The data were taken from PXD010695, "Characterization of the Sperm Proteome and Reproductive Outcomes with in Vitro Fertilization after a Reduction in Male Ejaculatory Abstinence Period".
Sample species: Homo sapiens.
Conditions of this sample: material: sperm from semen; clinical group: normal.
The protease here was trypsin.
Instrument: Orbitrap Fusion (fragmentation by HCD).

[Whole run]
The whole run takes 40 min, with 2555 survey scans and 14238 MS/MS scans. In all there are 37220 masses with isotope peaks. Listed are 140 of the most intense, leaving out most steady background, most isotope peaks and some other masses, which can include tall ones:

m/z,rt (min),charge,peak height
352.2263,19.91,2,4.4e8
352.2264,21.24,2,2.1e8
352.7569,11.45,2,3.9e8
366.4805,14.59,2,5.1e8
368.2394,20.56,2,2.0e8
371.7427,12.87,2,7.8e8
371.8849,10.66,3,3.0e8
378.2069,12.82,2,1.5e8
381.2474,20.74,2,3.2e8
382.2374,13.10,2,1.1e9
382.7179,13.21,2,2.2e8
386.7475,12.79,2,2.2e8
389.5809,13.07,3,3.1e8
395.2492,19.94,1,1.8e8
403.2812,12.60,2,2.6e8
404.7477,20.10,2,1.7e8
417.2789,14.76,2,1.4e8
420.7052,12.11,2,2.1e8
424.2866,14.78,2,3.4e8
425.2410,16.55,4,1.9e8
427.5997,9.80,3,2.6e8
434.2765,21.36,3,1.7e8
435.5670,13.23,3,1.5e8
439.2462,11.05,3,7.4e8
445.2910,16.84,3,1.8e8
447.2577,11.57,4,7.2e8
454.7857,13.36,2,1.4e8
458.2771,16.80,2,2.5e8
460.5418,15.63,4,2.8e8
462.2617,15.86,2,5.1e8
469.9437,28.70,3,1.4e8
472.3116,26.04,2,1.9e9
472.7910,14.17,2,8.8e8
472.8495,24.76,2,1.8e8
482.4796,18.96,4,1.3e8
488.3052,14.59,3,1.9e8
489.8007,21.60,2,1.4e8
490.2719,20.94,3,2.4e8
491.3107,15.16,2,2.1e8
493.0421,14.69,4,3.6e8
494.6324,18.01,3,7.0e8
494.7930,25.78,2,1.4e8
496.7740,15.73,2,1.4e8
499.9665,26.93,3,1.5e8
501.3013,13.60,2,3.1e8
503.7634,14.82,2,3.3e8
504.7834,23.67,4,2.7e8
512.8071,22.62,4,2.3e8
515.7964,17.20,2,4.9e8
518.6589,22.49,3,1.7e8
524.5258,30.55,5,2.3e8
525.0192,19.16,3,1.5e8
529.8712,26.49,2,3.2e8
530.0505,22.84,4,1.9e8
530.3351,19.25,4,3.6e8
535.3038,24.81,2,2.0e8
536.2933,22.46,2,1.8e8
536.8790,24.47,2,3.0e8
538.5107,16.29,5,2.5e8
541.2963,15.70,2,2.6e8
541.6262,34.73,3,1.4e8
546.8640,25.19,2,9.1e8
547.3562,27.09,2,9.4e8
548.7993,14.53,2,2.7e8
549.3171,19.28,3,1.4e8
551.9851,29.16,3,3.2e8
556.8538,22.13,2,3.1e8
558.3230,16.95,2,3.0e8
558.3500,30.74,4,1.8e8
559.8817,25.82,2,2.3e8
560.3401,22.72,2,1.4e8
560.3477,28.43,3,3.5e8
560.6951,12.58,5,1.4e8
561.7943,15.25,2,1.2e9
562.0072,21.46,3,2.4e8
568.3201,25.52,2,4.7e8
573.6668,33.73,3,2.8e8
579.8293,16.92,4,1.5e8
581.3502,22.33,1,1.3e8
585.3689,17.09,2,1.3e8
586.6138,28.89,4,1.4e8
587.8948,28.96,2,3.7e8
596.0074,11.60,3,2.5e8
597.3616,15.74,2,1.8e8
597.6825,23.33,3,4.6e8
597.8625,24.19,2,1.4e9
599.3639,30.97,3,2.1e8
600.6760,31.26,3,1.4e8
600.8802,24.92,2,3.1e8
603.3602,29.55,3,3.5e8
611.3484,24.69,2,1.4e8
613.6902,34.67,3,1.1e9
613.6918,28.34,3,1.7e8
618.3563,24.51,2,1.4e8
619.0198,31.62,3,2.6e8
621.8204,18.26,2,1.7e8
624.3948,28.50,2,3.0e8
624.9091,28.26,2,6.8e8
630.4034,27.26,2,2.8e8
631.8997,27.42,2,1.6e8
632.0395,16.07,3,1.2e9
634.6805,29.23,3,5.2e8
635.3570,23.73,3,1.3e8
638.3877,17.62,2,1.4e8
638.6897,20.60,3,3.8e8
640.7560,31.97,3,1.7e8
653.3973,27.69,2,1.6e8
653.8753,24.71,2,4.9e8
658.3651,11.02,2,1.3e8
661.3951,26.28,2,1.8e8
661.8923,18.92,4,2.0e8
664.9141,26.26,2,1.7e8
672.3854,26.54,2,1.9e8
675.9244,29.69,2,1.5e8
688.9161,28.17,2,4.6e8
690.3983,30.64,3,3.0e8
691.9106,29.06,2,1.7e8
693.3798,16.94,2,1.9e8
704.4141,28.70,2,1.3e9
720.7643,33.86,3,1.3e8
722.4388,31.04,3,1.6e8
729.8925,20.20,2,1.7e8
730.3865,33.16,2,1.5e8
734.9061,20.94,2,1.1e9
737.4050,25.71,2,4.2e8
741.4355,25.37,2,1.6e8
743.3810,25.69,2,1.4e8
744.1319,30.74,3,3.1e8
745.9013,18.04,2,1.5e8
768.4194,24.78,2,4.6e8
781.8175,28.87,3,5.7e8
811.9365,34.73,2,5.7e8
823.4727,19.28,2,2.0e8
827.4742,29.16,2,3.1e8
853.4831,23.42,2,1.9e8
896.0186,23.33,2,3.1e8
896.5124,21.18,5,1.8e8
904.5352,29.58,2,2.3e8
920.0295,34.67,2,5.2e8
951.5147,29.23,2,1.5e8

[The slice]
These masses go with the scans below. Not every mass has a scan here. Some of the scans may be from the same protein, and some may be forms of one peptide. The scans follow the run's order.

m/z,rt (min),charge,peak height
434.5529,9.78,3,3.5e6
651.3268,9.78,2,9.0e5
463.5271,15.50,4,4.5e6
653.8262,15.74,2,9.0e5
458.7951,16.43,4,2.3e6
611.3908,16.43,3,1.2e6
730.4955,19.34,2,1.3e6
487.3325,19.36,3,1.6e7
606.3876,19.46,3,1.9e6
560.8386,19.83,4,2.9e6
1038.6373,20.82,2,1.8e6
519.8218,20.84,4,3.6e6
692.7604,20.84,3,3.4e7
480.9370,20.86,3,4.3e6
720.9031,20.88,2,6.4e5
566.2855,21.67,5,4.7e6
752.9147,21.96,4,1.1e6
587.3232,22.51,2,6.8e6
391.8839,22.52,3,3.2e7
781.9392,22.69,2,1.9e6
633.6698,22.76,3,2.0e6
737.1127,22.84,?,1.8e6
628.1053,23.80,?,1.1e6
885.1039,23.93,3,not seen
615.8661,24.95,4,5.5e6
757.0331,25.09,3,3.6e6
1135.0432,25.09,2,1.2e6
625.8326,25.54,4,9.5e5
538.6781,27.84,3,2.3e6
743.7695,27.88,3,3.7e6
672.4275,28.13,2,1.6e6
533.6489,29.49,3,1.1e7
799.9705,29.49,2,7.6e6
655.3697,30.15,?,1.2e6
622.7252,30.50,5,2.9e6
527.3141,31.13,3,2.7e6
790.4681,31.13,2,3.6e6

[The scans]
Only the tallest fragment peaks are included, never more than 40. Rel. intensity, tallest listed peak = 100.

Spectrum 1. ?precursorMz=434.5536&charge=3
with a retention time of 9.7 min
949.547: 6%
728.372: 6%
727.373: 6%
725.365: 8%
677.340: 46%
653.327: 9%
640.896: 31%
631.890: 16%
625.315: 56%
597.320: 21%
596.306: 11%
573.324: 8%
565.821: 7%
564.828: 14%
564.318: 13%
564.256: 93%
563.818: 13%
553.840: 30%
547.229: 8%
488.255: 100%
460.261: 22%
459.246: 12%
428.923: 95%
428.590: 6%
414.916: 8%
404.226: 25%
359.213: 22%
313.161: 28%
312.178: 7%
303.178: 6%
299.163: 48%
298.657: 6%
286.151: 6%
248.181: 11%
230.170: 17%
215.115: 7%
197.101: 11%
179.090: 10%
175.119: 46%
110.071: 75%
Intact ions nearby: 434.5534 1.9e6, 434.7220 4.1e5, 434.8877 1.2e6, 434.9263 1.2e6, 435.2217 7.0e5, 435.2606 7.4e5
Rank 1: [TMT6plex]-EEHLC[Carbamidomethyl]TQR
Probability: 0.99
From: Isoform 2 of Tropomyosin alpha-3 chain (TPM3, P06753-2)
Fragment ions: y1 = 175.12, y2 = 303.18, y3 = 404.23, y4 = 564.26, y5 = 677.34, b1 = 359.21, b2 = 488.26, b3 = 625.32, b3(2+) = 313.16, y2-NH3 = 286.15, y4-NH3 = 547.23, a2 = 460.26, a3 = 597.32, H immonium = 110.07, intact tag = 230.17

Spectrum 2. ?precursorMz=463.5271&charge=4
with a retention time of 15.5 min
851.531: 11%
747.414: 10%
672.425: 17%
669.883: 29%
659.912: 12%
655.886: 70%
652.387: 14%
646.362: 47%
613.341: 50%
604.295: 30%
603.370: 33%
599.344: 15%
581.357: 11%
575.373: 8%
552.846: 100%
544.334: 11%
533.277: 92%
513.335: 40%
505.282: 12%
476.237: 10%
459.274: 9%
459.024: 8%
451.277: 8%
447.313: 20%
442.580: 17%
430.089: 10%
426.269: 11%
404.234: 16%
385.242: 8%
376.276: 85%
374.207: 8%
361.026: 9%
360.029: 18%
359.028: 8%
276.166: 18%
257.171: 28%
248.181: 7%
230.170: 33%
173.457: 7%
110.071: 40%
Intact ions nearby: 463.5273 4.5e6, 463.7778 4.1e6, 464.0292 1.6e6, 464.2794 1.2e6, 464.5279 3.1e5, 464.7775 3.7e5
Rank 1: no reliable match

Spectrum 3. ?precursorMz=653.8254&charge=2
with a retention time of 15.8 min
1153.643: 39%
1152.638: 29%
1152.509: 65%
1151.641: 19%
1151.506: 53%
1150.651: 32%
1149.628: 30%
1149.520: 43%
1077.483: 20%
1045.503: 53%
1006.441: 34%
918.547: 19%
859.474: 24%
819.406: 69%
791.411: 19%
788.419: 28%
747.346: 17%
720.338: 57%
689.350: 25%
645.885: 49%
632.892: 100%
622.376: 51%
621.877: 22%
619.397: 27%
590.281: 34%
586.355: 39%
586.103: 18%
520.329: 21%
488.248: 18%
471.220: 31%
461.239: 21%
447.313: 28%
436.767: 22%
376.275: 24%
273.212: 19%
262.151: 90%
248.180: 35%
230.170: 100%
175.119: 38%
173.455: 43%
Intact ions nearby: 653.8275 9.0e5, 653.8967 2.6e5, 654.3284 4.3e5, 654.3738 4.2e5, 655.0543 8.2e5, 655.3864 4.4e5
Rank 1: [TMT6plex]-AC[Carbamidomethyl]VC[Carbamidomethyl]VPESR
Probability: 0.99
From: Chondroadherin-like protein (CHADL, Q6NUI6)
Fragment ions: y1 = 175.12, y2 = 262.15, y4 = 488.25, y6 = 747.35, y8 = 1006.44, b2 = 461.24, b4 = 720.34, b5 = 819.41, b7 = 1045.50, y4-NH3 = 471.22, a1 = 273.21, a5 = 791.41, intact tag = 230.17
Apparently also in the isolation window: [TMT6plex]-C[Carbamidomethyl]AEVVSGK[TMT6plex], charge 2, m/z 654.37; its peaks: y1 = 376.28, y3 = 520.33, b3 = 590.28, y4 = 619.40, b4 = 689.35, b5 = 788.42, y7 = 918.55

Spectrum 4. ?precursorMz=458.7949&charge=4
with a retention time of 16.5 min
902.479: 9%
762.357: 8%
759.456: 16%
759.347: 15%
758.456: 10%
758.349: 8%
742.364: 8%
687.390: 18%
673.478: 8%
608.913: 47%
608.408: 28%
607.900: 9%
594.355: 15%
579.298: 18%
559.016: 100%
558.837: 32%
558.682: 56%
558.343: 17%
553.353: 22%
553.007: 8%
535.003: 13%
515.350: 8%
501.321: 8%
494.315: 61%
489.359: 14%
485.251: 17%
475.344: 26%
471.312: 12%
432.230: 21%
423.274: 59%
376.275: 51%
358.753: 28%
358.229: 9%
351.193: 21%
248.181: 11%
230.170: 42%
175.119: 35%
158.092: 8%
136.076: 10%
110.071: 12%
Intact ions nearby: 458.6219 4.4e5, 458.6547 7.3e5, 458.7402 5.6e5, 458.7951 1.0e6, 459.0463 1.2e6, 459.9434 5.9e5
Rank 1: [TMT6plex]-TLAK[TMT6plex]DEALK[TMT6plex]R
Probability: 0.98
From: VPS35 endosomal protein-sorting factor-like (VPS35L, Q7Z3J2)
Fragment ions: y1 = 175.12, y4(2+) = 358.75, y5(2+) = 423.27, y9(3+) = 501.32, b5(2+) = 494.32, b6(2+) = 558.84, b7(2+) = 594.36, b9(3+) = 553.35, y1-NH3 = 158.09, y2-NH3 = 515.35, intact tag = 230.17

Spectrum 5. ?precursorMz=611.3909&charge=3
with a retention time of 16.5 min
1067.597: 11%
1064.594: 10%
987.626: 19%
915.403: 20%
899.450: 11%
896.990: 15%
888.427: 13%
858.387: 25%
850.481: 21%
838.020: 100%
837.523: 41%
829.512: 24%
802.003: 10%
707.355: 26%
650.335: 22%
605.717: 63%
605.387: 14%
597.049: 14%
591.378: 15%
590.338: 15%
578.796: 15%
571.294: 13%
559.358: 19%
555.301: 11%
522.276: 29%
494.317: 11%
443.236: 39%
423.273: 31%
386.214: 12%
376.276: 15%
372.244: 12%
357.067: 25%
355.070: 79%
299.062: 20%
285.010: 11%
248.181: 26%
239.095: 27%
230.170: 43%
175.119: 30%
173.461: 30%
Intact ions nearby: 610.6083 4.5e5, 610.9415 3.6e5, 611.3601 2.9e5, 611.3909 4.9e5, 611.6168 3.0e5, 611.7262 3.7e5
The same neutral mass as scan 4, in a different charge state and at about the same time. The peaks in common include that scan's b5(2+), y1 and y5(2+).
Rank 1: [TMT6plex]-TLAK[TMT6plex]DEALK[TMT6plex]R
Probability: 0.60
From: VPS35 endosomal protein-sorting factor-like (VPS35L, Q7Z3J2), if the peptide is right
Fragment ions: y1 = 175.12, y5(2+) = 423.27, b5 = 987.63, b5(2+) = 494.32, p-H2O(3+) = 605.39, p-NH3(3+) = 605.72, intact tag = 230.17

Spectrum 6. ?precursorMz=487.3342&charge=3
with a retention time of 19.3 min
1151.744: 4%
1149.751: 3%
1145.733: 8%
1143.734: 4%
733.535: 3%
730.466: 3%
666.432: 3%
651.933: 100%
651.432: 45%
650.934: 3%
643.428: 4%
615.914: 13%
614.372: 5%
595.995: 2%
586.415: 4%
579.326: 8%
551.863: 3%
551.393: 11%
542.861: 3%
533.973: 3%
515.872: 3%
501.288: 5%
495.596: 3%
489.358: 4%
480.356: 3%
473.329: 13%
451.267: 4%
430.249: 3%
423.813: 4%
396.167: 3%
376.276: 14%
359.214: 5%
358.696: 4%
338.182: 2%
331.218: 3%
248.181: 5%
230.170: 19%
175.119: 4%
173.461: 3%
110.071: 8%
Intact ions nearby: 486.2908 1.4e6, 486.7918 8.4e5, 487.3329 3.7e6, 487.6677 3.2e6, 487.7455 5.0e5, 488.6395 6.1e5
Rank 1: [TMT6plex]-EAAILK[TMT6plex]K[TMT6plex]
Probability: 0.80
Other candidates: [TMT6plex]-EAALLK[TMT6plex]K[TMT6plex] - 0.20
These differ only by I and L, which have the same mass.
From: Protein Niban 1 (NIBAN1, Q9BZQ8) (or a close relative)
Fragment ions, taking the likeliest candidate: y1 = 376.28, y2 = 733.54, y3(2+) = 423.81, y4(2+) = 480.36, y5(2+) = 515.87, y6(2+) = 551.39, b1 = 359.21, b2 = 430.25, b3 = 501.29, b4 = 614.37, b6(2+) = 542.86, a1 = 331.22, intact tag = 230.17

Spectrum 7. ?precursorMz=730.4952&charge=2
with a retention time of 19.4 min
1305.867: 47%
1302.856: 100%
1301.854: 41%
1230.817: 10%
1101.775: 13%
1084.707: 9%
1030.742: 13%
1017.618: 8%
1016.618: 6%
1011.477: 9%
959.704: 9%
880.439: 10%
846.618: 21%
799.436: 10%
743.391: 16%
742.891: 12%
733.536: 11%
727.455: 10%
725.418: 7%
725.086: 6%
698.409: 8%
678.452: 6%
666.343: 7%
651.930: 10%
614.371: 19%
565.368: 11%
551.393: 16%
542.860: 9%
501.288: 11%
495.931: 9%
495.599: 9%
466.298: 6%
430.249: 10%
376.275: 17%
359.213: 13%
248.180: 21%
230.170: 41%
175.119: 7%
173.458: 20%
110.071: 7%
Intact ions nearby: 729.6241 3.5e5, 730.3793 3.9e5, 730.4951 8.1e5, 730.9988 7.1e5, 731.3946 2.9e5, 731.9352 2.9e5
Rank 1: [TMT6plex]-EAAILK[TMT6plex]K[TMT6plex]
Probability: 0.80
Other candidates: [TMT6plex]-EAALLK[TMT6plex]K[TMT6plex] - 0.20
These differ only by I and L, which have the same mass.
From: Protein Niban 1 (NIBAN1, Q9BZQ8) (or a close relative)
Fragment ions, taking the likeliest candidate: y1 = 376.28, y2 = 733.54, y3 = 846.62, y4 = 959.70, y5 = 1030.74, y6 = 1101.78, y6(2+) = 551.39, b1 = 359.21, b2 = 430.25, b3 = 501.29, b4 = 614.37, b5 = 727.46, b6 = 1084.71, b6(2+) = 542.86, intact tag = 230.17

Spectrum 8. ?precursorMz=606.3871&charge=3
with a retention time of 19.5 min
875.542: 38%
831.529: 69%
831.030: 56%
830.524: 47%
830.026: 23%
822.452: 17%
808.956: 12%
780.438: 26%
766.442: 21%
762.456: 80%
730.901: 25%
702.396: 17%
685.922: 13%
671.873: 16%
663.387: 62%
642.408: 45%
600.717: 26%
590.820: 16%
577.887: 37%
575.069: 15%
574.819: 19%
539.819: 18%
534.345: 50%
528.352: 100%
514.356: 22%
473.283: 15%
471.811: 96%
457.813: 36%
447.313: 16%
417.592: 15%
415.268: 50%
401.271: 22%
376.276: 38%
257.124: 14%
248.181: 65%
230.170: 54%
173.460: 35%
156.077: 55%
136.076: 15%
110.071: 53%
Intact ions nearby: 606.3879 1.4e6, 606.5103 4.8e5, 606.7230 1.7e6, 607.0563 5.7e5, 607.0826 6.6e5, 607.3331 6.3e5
Rank 1: [TMT6plex]-K[TMT6plex]NQLIVESAK[TMT6plex]
Probability: 0.99
From: Dynein axonemal heavy chain 3 (DNAH3, Q8TD57)
Fragment ions: y1 = 376.28, y2 = 447.31, y3 = 534.35, y4 = 663.39, y5 = 762.46, y6 = 875.54, b3(2+) = 415.27, b4(2+) = 471.81, b5(2+) = 528.35, b6(2+) = 577.89, b7(2+) = 642.41, b8(2+) = 685.92, p-NH3(3+) = 600.72, intact tag = 230.17

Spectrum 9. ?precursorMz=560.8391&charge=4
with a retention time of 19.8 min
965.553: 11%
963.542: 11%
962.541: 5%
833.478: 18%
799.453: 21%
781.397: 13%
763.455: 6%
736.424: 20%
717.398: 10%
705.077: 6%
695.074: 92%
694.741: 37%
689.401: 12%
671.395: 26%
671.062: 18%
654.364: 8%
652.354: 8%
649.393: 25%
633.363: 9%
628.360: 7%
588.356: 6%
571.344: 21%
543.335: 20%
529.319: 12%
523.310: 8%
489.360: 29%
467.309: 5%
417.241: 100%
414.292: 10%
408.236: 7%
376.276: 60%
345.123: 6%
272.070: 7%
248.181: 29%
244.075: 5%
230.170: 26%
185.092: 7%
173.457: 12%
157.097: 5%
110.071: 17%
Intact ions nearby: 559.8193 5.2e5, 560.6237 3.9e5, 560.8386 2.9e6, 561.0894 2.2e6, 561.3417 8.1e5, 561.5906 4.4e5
Rank 1: [TMT6plex]-LADK[TMT6plex]YEEAK[TMT6plex]EK[TMT6plex]
Probability: 0.98
From: Nuclear pore complex protein Nup88 (NUP88, Q99567)
Fragment ions: y1 = 376.28, y4(2+) = 467.31, y8(3+) = 571.34, y10(3+) = 633.36, b2 = 414.29, b3 = 529.32, b7(2+) = 654.36, y5-NH3(2+) = 523.31, intact tag = 230.17

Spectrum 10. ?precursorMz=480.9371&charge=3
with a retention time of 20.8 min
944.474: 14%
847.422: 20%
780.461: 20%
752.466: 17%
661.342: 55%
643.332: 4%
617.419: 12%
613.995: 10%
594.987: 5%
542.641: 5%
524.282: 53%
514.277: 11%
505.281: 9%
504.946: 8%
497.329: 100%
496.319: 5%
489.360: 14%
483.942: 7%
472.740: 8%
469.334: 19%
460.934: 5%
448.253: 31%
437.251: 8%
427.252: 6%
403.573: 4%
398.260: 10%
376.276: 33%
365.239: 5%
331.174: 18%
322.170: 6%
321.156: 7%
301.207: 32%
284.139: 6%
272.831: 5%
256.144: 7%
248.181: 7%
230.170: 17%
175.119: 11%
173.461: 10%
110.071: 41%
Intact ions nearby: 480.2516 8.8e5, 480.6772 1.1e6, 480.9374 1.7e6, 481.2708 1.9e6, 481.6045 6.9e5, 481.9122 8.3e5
Rank 1: [TMT6plex]-APVPWHSVYR
Probability: 0.99
From: Dynein axonemal heavy chain 3 (DNAH3, Q8TD57)
Fragment ions: y1 = 175.12, y3 = 437.25, y4 = 524.28, y5 = 661.34, y5(2+) = 331.17, y6 = 847.42, y7 = 944.47, y7(2+) = 472.74, b1 = 301.21, b2 = 398.26, b3 = 497.33, b5 = 780.46, y2-NH3 = 321.16, y5-H2O = 643.33, y5-H2O(2+) = 322.17, a3 = 469.33, a5 = 752.47, PW-CO internal = 256.14, PW internal = 284.14, H immonium = 110.07, intact tag = 230.17

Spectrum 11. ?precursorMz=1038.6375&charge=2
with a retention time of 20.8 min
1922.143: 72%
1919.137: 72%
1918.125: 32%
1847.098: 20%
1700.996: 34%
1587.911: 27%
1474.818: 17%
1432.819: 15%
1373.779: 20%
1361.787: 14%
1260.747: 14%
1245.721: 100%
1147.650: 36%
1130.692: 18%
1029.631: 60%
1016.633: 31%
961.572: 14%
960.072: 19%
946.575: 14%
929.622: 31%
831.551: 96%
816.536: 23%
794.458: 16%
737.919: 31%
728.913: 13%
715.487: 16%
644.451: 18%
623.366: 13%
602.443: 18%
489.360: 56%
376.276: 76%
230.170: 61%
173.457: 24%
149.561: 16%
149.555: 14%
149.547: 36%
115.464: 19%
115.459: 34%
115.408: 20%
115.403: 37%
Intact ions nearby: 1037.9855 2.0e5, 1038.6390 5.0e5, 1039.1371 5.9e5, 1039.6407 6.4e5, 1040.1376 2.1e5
Rank 1: [TMT6plex]-GK[TMT6plex]ATISNDGATILK[TMT6plex]
Probability: 0.99
From: T-complex protein 1 subunit eta (CCT7, Q99832)
Fragment ions: y1 = 376.28, y2 = 489.36, y3 = 602.44, y6 = 831.55, y7 = 946.58, y9 = 1147.65, y10 = 1260.75, y11 = 1361.79, y12 = 1432.82, b2 = 644.45, b3 = 715.49, b4 = 816.54, b5 = 929.62, b7 = 1130.69, b8 = 1245.72, b8(2+) = 623.37, b10 = 1373.78, b11 = 1474.82, b11(2+) = 737.92, b12 = 1587.91, b12(2+) = 794.46, b13 = 1701.00, b11-H2O(2+) = 728.91, p-H2O(2+) = 1029.63, intact tag = 230.17

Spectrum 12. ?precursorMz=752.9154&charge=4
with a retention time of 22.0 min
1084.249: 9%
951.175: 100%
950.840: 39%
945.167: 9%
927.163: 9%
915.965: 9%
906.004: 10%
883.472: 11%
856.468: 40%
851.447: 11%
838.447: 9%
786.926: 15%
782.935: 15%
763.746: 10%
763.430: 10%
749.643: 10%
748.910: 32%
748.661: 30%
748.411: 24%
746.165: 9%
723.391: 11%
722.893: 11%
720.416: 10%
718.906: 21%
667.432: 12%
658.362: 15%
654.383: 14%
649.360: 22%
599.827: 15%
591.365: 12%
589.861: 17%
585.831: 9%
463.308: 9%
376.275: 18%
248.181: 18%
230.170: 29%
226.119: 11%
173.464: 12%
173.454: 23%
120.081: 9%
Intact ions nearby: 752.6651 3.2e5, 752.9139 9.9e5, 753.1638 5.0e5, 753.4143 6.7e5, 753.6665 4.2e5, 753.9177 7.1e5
Rank 1: [TMT6plex]-ERPPAPSSFVFQEETK[TMT6plex]EQSK[TMT6plex]
Probability: 0.99
From: A-kinase anchor protein 12 (AKAP12, Q02952)
Fragment ions: y1 = 376.28, y2 = 463.31, y3 = 591.37, y4 = 720.42, y6(2+) = 589.86, y7(2+) = 654.38, y8(2+) = 718.91, y9(2+) = 782.94, y10(2+) = 856.47, y11(2+) = 906.00, b9(2+) = 599.83, b10(2+) = 649.36, b11(2+) = 722.89, b12(2+) = 786.93, b13(2+) = 851.45, b14(2+) = 915.97, b16(3+) = 763.75, b5-NH3 = 763.43, p-H2O(4+) = 748.41, p-NH3(4+) = 748.66, F immonium = 120.08, intact tag = 230.17, b11(2+) iso1 = 723.39, p-NH3(4+) iso1 = 748.91

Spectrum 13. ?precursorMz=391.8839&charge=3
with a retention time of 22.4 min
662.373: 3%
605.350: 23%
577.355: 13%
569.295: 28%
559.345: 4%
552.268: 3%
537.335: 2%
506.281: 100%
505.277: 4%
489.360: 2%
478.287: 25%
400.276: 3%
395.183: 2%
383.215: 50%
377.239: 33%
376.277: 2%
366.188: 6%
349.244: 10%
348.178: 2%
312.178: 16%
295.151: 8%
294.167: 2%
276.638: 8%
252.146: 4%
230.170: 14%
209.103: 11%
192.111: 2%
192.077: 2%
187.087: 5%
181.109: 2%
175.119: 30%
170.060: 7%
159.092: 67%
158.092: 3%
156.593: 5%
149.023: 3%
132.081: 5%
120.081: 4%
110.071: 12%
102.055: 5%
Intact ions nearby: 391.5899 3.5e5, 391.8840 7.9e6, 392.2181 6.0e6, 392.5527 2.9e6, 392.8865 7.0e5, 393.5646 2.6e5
Rank 1: [TMT6plex]-FEVWAHR
Probability: 0.99
From: Alpha-mannosidase 2C1 (MAN2C1, Q9NTJ4)
Fragment ions: y1 = 175.12, y2 = 312.18, y2(2+) = 156.59, y3 = 383.22, y3(2+) = 192.11, y4 = 569.30, b1 = 377.24, b2 = 506.28, b3 = 605.35, y1-NH3 = 158.09, y2-H2O = 294.17, y2-NH3 = 295.15, y3-NH3 = 366.19, y4-NH3 = 552.27, y4-NH3(2+) = 276.64, a1 = 349.24, a2 = 478.29, a3 = 577.36, AH-CO internal = 181.11, AH internal = 209.10, WAH internal = 395.18, E immonium = 102.06, H immonium = 110.07, F immonium = 120.08, W immonium = 159.09, intact tag = 230.17

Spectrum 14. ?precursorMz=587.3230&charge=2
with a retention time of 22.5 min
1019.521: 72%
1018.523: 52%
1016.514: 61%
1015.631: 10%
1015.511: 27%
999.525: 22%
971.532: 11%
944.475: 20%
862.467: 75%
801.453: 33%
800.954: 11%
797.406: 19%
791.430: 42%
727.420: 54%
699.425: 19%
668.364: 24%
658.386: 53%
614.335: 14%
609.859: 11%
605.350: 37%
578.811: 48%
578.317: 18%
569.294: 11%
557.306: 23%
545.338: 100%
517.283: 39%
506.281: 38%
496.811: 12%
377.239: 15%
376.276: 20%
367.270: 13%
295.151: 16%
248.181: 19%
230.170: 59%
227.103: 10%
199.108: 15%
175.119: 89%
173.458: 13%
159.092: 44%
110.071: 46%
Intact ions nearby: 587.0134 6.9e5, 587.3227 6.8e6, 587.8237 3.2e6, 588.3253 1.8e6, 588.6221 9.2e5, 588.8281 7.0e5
Same neutral mass as scan 13, at another charge and at about the same time. The peaks in common include that scan's b1, b2, b3, y1 and y4.
Rank 1: [TMT6plex]-FEVWAHR
Probability: 0.99
From: Alpha-mannosidase 2C1 (MAN2C1, Q9NTJ4)
Fragment ions: y1 = 175.12, y4 = 569.29, y5 = 668.36, y6 = 797.41, b1 = 377.24, b2 = 506.28, b3 = 605.35, b4 = 791.43, b5 = 862.47, b6 = 999.53, y2-NH3 = 295.15, a6 = 971.53, p-H2O(2+) = 578.32, p-NH3(2+) = 578.81, H immonium = 110.07, W immonium = 159.09, intact tag = 230.17

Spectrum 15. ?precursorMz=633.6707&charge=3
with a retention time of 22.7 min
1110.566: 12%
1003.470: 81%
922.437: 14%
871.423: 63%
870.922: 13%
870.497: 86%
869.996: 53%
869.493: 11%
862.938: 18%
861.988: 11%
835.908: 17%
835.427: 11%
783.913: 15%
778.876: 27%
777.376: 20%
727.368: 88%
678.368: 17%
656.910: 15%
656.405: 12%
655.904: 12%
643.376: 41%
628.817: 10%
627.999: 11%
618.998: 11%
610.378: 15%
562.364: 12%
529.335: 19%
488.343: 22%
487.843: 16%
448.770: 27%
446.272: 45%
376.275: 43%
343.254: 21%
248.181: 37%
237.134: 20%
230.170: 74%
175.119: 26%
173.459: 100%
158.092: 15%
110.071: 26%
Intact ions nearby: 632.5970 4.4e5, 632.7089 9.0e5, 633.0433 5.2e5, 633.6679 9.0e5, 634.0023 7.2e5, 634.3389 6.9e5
Rank 1: [TMT6plex]-LWNPRPESEDLTGR
Probability: 0.99
From: WD and tetratricopeptide repeats protein 1 (WDTC1, Q8N5D0)
Fragment ions: y1 = 175.12, y4 = 446.27, y7 = 777.38, y9 = 1003.47, y11(2+) = 628.82, y13(2+) = 778.88, b1 = 343.25, b2 = 529.34, b3 = 643.38, b5(2+) = 448.77, b10(2+) = 727.37, b11(2+) = 783.91, b13(2+) = 862.94, y1-NH3 = 158.09, p-NH3(3+) = 628.00, intact tag = 230.17

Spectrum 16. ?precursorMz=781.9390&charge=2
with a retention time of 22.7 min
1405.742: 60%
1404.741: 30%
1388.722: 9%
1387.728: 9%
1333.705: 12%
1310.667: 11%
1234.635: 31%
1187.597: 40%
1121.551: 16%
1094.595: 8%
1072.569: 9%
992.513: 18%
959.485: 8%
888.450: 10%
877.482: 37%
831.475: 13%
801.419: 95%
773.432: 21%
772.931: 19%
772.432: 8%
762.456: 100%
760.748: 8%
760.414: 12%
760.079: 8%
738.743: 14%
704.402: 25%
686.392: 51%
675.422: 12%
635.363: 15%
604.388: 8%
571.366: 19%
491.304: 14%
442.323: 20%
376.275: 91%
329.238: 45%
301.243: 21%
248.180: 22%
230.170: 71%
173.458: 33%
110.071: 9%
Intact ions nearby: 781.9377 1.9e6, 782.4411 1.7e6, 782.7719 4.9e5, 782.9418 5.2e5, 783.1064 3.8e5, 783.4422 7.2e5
Rank 1: [TMT6plex]-VLEDN[Deamidated]SALDK[TMT6plex]
Probability: 0.99
From: Dipeptidyl peptidase 4 (DPP4, P27487)
Fragment ions: y1 = 376.28, y2 = 491.30, y3 = 604.39, y4 = 675.42, y5 = 762.46, y6 = 877.48, y7 = 992.51, y8 = 1121.55, y9 = 1234.64, b1 = 329.24, b2 = 442.32, b3 = 571.37, b4 = 686.39, b5 = 801.42, b6 = 888.45, b7 = 959.49, b8 = 1072.57, b9 = 1187.60, a1 = 301.24, p-H2O(2+) = 772.93, intact tag = 230.17, p-H2O(2+) iso1 = 773.43

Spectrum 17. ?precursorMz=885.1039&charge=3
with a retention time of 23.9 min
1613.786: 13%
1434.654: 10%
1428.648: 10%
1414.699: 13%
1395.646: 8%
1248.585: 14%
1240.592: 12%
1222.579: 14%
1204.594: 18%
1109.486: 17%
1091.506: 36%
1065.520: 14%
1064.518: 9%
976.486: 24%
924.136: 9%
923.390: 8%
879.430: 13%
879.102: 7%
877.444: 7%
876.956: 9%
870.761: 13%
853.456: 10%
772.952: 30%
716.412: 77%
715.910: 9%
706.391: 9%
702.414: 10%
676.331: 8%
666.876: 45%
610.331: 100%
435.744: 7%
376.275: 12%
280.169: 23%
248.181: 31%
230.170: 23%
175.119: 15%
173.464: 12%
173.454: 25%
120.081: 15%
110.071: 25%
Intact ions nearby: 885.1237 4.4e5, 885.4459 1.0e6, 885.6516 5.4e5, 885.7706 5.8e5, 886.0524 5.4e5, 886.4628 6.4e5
Rank 1: [TMT6plex]-GTC[Carbamidomethyl]QC[Carbamidomethyl]SVSLPDTTFPVDRVER
Probability: 0.90
From: Olfactomedin-4 (OLFM4, Q6UX06)
Fragment ions: y1 = 175.12, y4(2+) = 280.17, y7(2+) = 435.74, y10(2+) = 610.33, b4 = 676.33, b6 = 923.39, b8 = 1109.49, b9 = 1222.58, b11 = 1434.65, y7-NH3 = 853.46, y12-NH3 = 1414.70, p-H2O(3+) = 879.10, p-NH3(3+) = 879.43, F immonium = 120.08, intact tag = 230.17
Apparently also in the isolation window: [TMT6plex]-ISNYGWDQSDK[TMT6plex], charge 2, m/z 885.96; its peaks: y1 = 376.28, y4 = 706.39, y7 = 1064.52, b7 = 1065.52, b10 = 1395.65

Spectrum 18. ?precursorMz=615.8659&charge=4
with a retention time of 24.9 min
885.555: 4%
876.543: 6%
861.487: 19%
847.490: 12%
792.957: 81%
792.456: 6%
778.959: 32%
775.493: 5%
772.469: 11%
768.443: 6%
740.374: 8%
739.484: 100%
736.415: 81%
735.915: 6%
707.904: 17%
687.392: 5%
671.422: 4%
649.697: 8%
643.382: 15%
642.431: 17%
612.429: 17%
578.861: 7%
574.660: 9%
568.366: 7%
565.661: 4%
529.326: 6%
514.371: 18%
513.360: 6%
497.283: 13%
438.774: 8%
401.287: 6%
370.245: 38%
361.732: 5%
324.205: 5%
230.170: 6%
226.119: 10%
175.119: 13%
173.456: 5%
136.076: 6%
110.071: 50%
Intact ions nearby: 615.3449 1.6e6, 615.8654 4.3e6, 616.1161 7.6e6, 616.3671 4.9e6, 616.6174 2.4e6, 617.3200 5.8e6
Rank 1: [TMT6plex]-Q[Ammonia-loss]VK[TMT6plex]PYVEEGLHPQIIIR
Probability: 0.70
From: T-complex protein 1 subunit eta (CCT7, Q99832), if the peptide is right
Fragment ions: y1 = 175.12, y3 = 401.29, y4 = 514.37, y5 = 642.43, y6 = 739.48, y6(2+) = 370.25, y7 = 876.54, y7(2+) = 438.77, b5(2+) = 529.33, b6(2+) = 578.86, b7(2+) = 643.38, b8(2+) = 707.90, b9(2+) = 736.42, b10(2+) = 792.96, b11(2+) = 861.49, b11(3+) = 574.66, b13(3+) = 649.70, b14(3+) = 687.39, y6-NH3(2+) = 361.73, PQ internal = 226.12, H immonium = 110.07, Y immonium = 136.08, intact tag = 230.17

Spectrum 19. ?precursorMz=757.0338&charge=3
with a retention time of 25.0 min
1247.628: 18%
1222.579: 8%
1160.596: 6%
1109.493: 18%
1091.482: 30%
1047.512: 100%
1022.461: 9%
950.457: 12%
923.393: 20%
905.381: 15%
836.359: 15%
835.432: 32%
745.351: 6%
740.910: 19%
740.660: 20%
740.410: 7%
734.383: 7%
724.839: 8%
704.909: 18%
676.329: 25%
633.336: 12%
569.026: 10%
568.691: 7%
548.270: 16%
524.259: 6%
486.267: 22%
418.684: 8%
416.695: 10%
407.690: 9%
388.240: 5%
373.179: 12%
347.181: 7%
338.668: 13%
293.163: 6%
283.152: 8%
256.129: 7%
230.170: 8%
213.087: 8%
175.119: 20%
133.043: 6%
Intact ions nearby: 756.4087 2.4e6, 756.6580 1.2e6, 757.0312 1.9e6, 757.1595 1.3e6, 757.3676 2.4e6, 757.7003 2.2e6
Relative to scan 17, the neutral mass is about 384.21 Da lighter. The peaks in common include scan 17's b4, b6, b8, b9 and y1.
Rank 1: [TMT6plex]-GTC[Carbamidomethyl]QC[Carbamidomethyl]SVSLPDTTFPVDR
Probability: 0.99
From: Olfactomedin-4 (OLFM4, Q6UX06)
Fragment ions: y1 = 175.12, y4 = 486.27, y5 = 633.34, y6 = 734.38, y7 = 835.43, y8 = 950.46, y9 = 1047.51, y9(2+) = 524.26, y10 = 1160.60, y11 = 1247.63, b2 = 388.24, b3 = 548.27, b4 = 676.33, b5 = 836.36, b6 = 923.39, b7 = 1022.46, b8 = 1109.49, b9 = 1222.58, b6-H2O = 905.38, b8-H2O = 1091.48, PD internal = 213.09, C(cam) immonium = 133.04, intact tag = 230.17

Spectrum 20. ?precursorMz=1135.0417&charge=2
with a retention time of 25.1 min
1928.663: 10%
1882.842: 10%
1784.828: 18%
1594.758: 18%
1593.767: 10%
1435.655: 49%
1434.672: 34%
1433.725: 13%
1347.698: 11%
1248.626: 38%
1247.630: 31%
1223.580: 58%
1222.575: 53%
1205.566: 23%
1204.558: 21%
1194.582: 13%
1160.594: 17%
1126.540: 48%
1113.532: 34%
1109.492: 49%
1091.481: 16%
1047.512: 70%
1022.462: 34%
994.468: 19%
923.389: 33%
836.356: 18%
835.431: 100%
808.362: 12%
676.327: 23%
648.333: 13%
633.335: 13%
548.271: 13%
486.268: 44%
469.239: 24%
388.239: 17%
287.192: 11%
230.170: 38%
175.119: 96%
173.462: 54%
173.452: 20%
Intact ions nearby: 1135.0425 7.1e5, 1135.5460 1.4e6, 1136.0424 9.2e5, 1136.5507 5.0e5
Same neutral mass as scan 19, in a different charge state and at about the same time. Recurring here: scan 19's b9, y1, y4, y5, y7, y9, y10 and y11.
Rank 1: [TMT6plex]-GTC[Carbamidomethyl]QC[Carbamidomethyl]SVSLPDTTFPVDR
Probability: 0.99
From: Olfactomedin-4 (OLFM4, Q6UX06)
Fragment ions: y1 = 175.12, y4 = 486.27, y5 = 633.34, y7 = 835.43, y9 = 1047.51, y10 = 1160.59, y11 = 1247.63, y13 = 1433.73, y14 = 1593.77, b1 = 287.19, b2 = 388.24, b3 = 548.27, b4 = 676.33, b5 = 836.36, b6 = 923.39, b7 = 1022.46, b8 = 1109.49, b9 = 1222.58, y4-NH3 = 469.24, b8-H2O = 1091.48, b9-H2O = 1204.56, a4 = 648.33, a5 = 808.36, a7 = 994.47, a9 = 1194.58, p-NH3(2+) = 1126.54, intact tag = 230.17, b9-H2O iso1 = 1205.57, b9 iso1 = 1223.58, y11 iso1 = 1248.63, y14 iso1 = 1594.76

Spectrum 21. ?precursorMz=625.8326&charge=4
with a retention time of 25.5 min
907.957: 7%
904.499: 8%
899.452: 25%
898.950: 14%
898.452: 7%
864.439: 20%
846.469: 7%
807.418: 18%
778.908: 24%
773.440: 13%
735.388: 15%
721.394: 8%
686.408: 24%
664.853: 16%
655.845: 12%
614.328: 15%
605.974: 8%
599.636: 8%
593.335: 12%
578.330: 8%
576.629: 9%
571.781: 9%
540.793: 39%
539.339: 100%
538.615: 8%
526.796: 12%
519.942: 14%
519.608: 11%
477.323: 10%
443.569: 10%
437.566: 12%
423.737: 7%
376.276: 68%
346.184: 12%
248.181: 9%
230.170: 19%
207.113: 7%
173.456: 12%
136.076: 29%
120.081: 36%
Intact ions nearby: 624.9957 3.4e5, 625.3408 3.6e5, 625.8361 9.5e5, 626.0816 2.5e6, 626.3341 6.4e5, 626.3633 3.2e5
Rank 1: [TMT6plex]-FRPSEPHFTLDGNSFYK[TMT6plex]
Probability: 0.99
From: Dipeptidyl peptidase 4 (DPP4, P27487)
Fragment ions: y1 = 376.28, y2 = 539.34, y3 = 686.41, y4 = 773.44, b5 = 846.47, b5(2+) = 423.74, b7(2+) = 540.79, b8(2+) = 614.33, b9(2+) = 664.85, b9(3+) = 443.57, b10(2+) = 721.39, b11(2+) = 778.91, b11(3+) = 519.61, b12(2+) = 807.42, b12(3+) = 538.62, b13(2+) = 864.44, b13(3+) = 576.63, b14(2+) = 907.96, b9-H2O(2+) = 655.85, b14-H2O(2+) = 898.95, F immonium = 120.08, Y immonium = 136.08, intact tag = 230.17, b11(3+) iso1 = 519.94, b14-H2O(2+) iso1 = 899.45

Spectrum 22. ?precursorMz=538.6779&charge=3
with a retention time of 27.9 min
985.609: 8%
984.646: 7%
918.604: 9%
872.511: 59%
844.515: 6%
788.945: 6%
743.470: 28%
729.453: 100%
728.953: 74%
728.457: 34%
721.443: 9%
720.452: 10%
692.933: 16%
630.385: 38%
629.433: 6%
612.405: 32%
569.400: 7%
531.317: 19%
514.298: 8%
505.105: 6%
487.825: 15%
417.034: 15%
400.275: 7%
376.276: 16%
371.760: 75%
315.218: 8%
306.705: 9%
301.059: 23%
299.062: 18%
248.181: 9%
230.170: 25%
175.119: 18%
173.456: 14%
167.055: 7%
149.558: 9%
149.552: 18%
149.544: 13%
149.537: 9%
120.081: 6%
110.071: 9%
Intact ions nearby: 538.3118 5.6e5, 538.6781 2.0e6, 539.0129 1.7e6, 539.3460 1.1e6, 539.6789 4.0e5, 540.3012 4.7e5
Rank 1: [TMT6plex]-GLMVLELPK[TMT6plex]R
Probability: 0.99
From: Nuclear pore complex protein Nup88 (NUP88, Q99567)
Fragment ions: y1 = 175.12, y3 = 629.43, y3(2+) = 315.22, y4(2+) = 371.76, y6 = 984.65, b2 = 400.28, b3 = 531.32, b4 = 630.39, b5 = 743.47, b6 = 872.51, b9(2+) = 720.45, y3-NH3 = 612.41, y3-NH3(2+) = 306.71, a6 = 844.52, intact tag = 230.17

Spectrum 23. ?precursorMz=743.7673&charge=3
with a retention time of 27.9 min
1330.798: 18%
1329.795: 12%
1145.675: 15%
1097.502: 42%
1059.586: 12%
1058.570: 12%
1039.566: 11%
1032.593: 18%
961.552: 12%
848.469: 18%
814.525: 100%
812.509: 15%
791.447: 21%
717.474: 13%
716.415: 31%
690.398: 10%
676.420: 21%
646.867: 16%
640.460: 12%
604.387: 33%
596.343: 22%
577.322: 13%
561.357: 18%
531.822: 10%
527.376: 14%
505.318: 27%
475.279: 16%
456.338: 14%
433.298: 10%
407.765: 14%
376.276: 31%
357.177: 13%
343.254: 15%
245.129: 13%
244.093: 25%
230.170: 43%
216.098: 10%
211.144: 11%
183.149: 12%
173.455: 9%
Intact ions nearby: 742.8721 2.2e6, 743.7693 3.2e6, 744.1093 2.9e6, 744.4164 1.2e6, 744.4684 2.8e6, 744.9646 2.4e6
Rank 1: NELQTDK[TMT6plex]PFIPLVEK[TMT6plex]
Probability: 0.99
From: Damage-control phosphatase ARMT1 (ARMT1, Q9H993)
Fragment ions: y1 = 376.28, y2 = 505.32, y3 = 604.39, y4 = 717.47, y5 = 814.53, y5(2+) = 407.77, b2 = 244.09, b3 = 357.18, b7 = 1058.57, a2 = 216.10, intact tag = 230.17

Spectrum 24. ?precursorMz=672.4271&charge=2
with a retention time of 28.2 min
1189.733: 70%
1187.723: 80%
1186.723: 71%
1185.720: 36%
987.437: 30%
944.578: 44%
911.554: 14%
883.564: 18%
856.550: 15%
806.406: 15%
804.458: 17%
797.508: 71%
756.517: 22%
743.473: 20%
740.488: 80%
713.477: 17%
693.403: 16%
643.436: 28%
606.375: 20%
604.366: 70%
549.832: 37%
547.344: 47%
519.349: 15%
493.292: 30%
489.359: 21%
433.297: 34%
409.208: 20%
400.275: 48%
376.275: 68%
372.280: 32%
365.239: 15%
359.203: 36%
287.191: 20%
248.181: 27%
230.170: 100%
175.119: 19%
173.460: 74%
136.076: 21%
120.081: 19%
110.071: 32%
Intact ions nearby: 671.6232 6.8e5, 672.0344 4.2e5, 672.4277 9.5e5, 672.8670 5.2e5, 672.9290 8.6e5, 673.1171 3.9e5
Rank 1: [TMT6plex]-GLFGPPIGK[TMT6plex]
Probability: 0.99
From: Dynein axonemal heavy chain 3 (DNAH3, Q8TD57)
Fragment ions: y1 = 376.28, y2 = 433.30, y4 = 643.44, y5 = 740.49, y6 = 797.51, y7 = 944.58, b1 = 287.19, b2 = 400.28, b3 = 547.34, b4 = 604.37, b7 = 911.55, a2 = 372.28, a3 = 519.35, a7 = 883.56, F immonium = 120.08, intact tag = 230.17

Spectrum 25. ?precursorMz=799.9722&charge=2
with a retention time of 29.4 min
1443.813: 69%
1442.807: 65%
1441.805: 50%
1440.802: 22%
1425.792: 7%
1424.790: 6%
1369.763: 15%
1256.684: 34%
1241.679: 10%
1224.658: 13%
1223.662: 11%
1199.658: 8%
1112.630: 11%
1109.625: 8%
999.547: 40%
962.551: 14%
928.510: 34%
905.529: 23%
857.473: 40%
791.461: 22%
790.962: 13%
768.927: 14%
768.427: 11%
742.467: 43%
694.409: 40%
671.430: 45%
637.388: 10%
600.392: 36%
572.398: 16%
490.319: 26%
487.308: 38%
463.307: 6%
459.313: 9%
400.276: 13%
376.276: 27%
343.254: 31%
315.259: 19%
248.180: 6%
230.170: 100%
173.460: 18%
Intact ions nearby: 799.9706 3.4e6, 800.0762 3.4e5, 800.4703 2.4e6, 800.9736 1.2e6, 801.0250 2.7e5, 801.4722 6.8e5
Rank 1: [TMT6plex]-LGSIAAYGFNK[TMT6plex]
Probability: 0.99
From: Cytosolic 5'-nucleotidase 1B (NT5C1B, Q96P26)
Fragment ions: y1 = 376.28, y2 = 490.32, y3 = 637.39, y4 = 694.41, y5 = 857.47, y6 = 928.51, y7 = 999.55, y8 = 1112.63, y9 = 1199.66, y10 = 1256.68, b1 = 343.25, b2 = 400.28, b3 = 487.31, b4 = 600.39, b5 = 671.43, b6 = 742.47, b7 = 905.53, b8 = 962.55, b9 = 1109.63, b10 = 1223.66, a1 = 315.26, a3 = 459.31, a4 = 572.40, p-H2O(2+) = 790.96, p-NH3(2+) = 791.46, intact tag = 230.17, b10 iso1 = 1224.66

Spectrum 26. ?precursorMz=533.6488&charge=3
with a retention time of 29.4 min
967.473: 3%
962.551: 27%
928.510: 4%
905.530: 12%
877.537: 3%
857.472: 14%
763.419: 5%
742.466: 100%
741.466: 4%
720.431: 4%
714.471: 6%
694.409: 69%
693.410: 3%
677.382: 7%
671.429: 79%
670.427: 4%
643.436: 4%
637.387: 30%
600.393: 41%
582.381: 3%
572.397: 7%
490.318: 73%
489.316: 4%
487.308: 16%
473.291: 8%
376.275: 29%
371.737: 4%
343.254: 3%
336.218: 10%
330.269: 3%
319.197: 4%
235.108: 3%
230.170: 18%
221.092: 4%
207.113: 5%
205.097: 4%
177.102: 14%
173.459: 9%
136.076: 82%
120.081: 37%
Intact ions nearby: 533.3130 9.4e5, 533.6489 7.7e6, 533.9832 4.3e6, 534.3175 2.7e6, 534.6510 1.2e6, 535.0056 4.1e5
Same neutral mass as scan 25, at another charge and at about the same time. Shared peaks include that scan's b7, b8, y1, y2, y3, y4, y5 and y6.
Rank 1: [TMT6plex]-LGSIAAYGFNK[TMT6plex]
Probability: 0.99
From: Cytosolic 5'-nucleotidase 1B (NT5C1B, Q96P26)
Fragment ions: y1 = 376.28, y2 = 490.32, y3 = 637.39, y3(2+) = 319.20, y4 = 694.41, y5 = 857.47, y6 = 928.51, b1 = 343.25, b3 = 487.31, b4 = 600.39, b5 = 671.43, b6 = 742.47, b7 = 905.53, b8 = 962.55, y2-NH3 = 473.29, y4-NH3 = 677.38, b4-H2O = 582.38, a4 = 572.40, a5 = 643.44, a6 = 714.47, a7 = 877.54, GF-CO internal = 177.10, GF internal = 205.10, AY-CO internal = 207.11, YG internal = 221.09, AY internal = 235.11, F immonium = 120.08, Y immonium = 136.08, intact tag = 230.17

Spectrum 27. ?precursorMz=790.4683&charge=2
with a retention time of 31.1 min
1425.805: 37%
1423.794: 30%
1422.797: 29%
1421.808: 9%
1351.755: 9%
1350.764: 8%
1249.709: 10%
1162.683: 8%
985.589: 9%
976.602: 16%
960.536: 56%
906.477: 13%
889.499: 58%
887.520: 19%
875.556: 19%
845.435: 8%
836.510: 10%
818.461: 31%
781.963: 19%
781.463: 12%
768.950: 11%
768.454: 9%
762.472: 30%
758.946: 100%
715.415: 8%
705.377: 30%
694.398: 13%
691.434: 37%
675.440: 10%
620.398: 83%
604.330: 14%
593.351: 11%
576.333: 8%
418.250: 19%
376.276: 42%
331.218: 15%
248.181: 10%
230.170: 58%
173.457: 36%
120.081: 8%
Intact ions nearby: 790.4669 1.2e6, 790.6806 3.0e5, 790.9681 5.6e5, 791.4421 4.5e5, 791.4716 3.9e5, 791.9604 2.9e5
Rank 1: [TMT6plex]-TSWTLAAPFK[TMT6plex]
Probability: 0.99
From: Dynein axonemal heavy chain 3 (DNAH3, Q8TD57)
Fragment ions: y1 = 376.28, y3 = 620.40, y4 = 691.43, y5 = 762.47, y6 = 875.56, y7 = 976.60, y8 = 1162.68, y9 = 1249.71, b1 = 331.22, b2 = 418.25, b3 = 604.33, b4 = 705.38, b5 = 818.46, b6 = 889.50, b7 = 960.54, a3 = 576.33, p-H2O(2+) = 781.46, F immonium = 120.08, intact tag = 230.17, p-H2O(2+) iso1 = 781.96

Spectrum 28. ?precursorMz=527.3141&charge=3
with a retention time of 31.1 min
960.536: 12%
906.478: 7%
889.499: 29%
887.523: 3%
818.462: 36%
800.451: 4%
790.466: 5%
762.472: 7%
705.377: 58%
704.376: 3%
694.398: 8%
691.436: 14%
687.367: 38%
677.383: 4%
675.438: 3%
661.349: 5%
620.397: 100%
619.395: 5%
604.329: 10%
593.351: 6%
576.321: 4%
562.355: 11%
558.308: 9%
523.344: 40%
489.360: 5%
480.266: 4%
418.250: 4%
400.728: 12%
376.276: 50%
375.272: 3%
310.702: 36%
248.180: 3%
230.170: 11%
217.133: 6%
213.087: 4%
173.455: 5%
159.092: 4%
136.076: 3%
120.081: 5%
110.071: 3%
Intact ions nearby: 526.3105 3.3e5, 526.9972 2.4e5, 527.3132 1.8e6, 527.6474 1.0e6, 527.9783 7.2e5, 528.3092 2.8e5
The same neutral mass as scan 27, in a different charge state and at about the same time. Shared peaks include that scan's b4, b5, b6, b7, y1, y3, y4 and y5.
Rank 1: [TMT6plex]-TSWTLAAPFK[TMT6plex]
Probability: 0.99
From: Dynein axonemal heavy chain 3 (DNAH3, Q8TD57)
Fragment ions: y1 = 376.28, y2 = 523.34, y3 = 620.40, y3(2+) = 310.70, y4 = 691.44, y5 = 762.47, b2 = 418.25, b3 = 604.33, b4 = 705.38, b5 = 818.46, b6 = 889.50, b7 = 960.54, b4-H2O = 687.37, b5-H2O = 800.45, a4 = 677.38, p(2+) = 790.47, F immonium = 120.08, W immonium = 159.09, intact tag = 230.17

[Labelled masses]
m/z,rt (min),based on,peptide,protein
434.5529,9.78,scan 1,[TMT6plex]-EEHLC[Carbamidomethyl]TQR,TPM3
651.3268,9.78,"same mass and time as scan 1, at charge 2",[TMT6plex]-EEHLC[Carbamidomethyl]TQR,TPM3
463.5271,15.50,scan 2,unlabelled,-
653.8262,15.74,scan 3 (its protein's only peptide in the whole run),[TMT6plex]-AC[Carbamidomethyl]VC[Carbamidomethyl]VPESR,CHADL (rests on one peptide)
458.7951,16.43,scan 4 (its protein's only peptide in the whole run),[TMT6plex]-TLAK[TMT6plex]DEALK[TMT6plex]R,VPS35L (rests on one peptide)
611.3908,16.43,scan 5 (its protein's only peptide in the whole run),[TMT6plex]-TLAK[TMT6plex]DEALK[TMT6plex]R (uncertain),"VPS35L, if the peptide is right (rests on one peptide)"
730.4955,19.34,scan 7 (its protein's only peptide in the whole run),[TMT6plex]-EAAILK[TMT6plex]K[TMT6plex] (I or L uncertain),NIBAN1 (or a close relative) (rests on one peptide)
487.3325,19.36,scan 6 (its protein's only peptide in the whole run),[TMT6plex]-EAAILK[TMT6plex]K[TMT6plex] (I or L uncertain),NIBAN1 (or a close relative) (rests on one peptide)
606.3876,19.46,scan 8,[TMT6plex]-K[TMT6plex]NQLIVESAK[TMT6plex],DNAH3
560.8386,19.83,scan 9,[TMT6plex]-LADK[TMT6plex]YEEAK[TMT6plex]EK[TMT6plex],NUP88
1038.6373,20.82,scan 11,[TMT6plex]-GK[TMT6plex]ATISNDGATILK[TMT6plex],CCT7
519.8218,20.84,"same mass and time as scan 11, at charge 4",[TMT6plex]-GK[TMT6plex]ATISNDGATILK[TMT6plex],CCT7
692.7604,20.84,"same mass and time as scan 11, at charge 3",[TMT6plex]-GK[TMT6plex]ATISNDGATILK[TMT6plex],CCT7
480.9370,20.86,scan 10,[TMT6plex]-APVPWHSVYR,DNAH3
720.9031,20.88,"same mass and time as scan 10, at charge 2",[TMT6plex]-APVPWHSVYR,DNAH3
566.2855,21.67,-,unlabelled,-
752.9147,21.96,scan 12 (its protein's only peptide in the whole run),[TMT6plex]-ERPPAPSSFVFQEETK[TMT6plex]EQSK[TMT6plex],AKAP12 (rests on one peptide)
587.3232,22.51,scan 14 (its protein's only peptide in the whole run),[TMT6plex]-FEVWAHR,MAN2C1 (rests on one peptide)
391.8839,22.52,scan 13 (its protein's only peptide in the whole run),[TMT6plex]-FEVWAHR,MAN2C1 (rests on one peptide)
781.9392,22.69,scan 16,[TMT6plex]-VLEDN[Deamidated]SALDK[TMT6plex],DPP4
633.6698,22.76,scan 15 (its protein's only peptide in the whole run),[TMT6plex]-LWNPRPESEDLTGR,WDTC1 (rests on one peptide)
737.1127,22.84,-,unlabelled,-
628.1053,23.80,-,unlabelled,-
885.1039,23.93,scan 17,[TMT6plex]-GTC[Carbamidomethyl]QC[Carbamidomethyl]SVSLPDTTFPVDRVER,OLFM4
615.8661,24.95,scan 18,[TMT6plex]-Q[Ammonia-loss]VK[TMT6plex]PYVEEGLHPQIIIR (uncertain),"CCT7, if the peptide is right"
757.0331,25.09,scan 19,[TMT6plex]-GTC[Carbamidomethyl]QC[Carbamidomethyl]SVSLPDTTFPVDR,OLFM4
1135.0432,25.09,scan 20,[TMT6plex]-GTC[Carbamidomethyl]QC[Carbamidomethyl]SVSLPDTTFPVDR,OLFM4
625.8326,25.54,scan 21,[TMT6plex]-FRPSEPHFTLDGNSFYK[TMT6plex],DPP4
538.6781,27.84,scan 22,[TMT6plex]-GLMVLELPK[TMT6plex]R,NUP88
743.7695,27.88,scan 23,NELQTDK[TMT6plex]PFIPLVEK[TMT6plex],ARMT1
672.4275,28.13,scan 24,[TMT6plex]-GLFGPPIGK[TMT6plex],DNAH3
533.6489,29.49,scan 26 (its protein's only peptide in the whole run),[TMT6plex]-LGSIAAYGFNK[TMT6plex],NT5C1B (rests on one peptide)
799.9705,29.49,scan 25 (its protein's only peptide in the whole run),[TMT6plex]-LGSIAAYGFNK[TMT6plex],NT5C1B (rests on one peptide)
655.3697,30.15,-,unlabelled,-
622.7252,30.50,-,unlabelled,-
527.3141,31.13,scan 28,[TMT6plex]-TSWTLAAPFK[TMT6plex],DNAH3
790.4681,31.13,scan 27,[TMT6plex]-TSWTLAAPFK[TMT6plex],DNAH3

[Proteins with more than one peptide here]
- Scans 8, 10, 24, 27 and 28: 4 peptides of Dynein axonemal heavy chain 3 (DNAH3, Q8TD57). These scans cover residues 89-98, 325-334, 2126-2134 and 3221-3230 of its 4116 residues.
- Scans 9 and 22: 2 peptides of Nuclear pore complex protein Nup88 (NUP88, Q99567). These scans cover residues 130-139 and 622-632 of its 741 residues.
- Scans 16 and 21: 2 peptides of Dipeptidyl peptidase 4 (DPP4, P27487). These scans cover residues 357-373 and 493-502 of its 766 residues.
- Scans 17, 19 and 20: 2 peptides of Olfactomedin-4 (OLFM4, Q6UX06). These scans cover residues 81-101 of its 510 residues.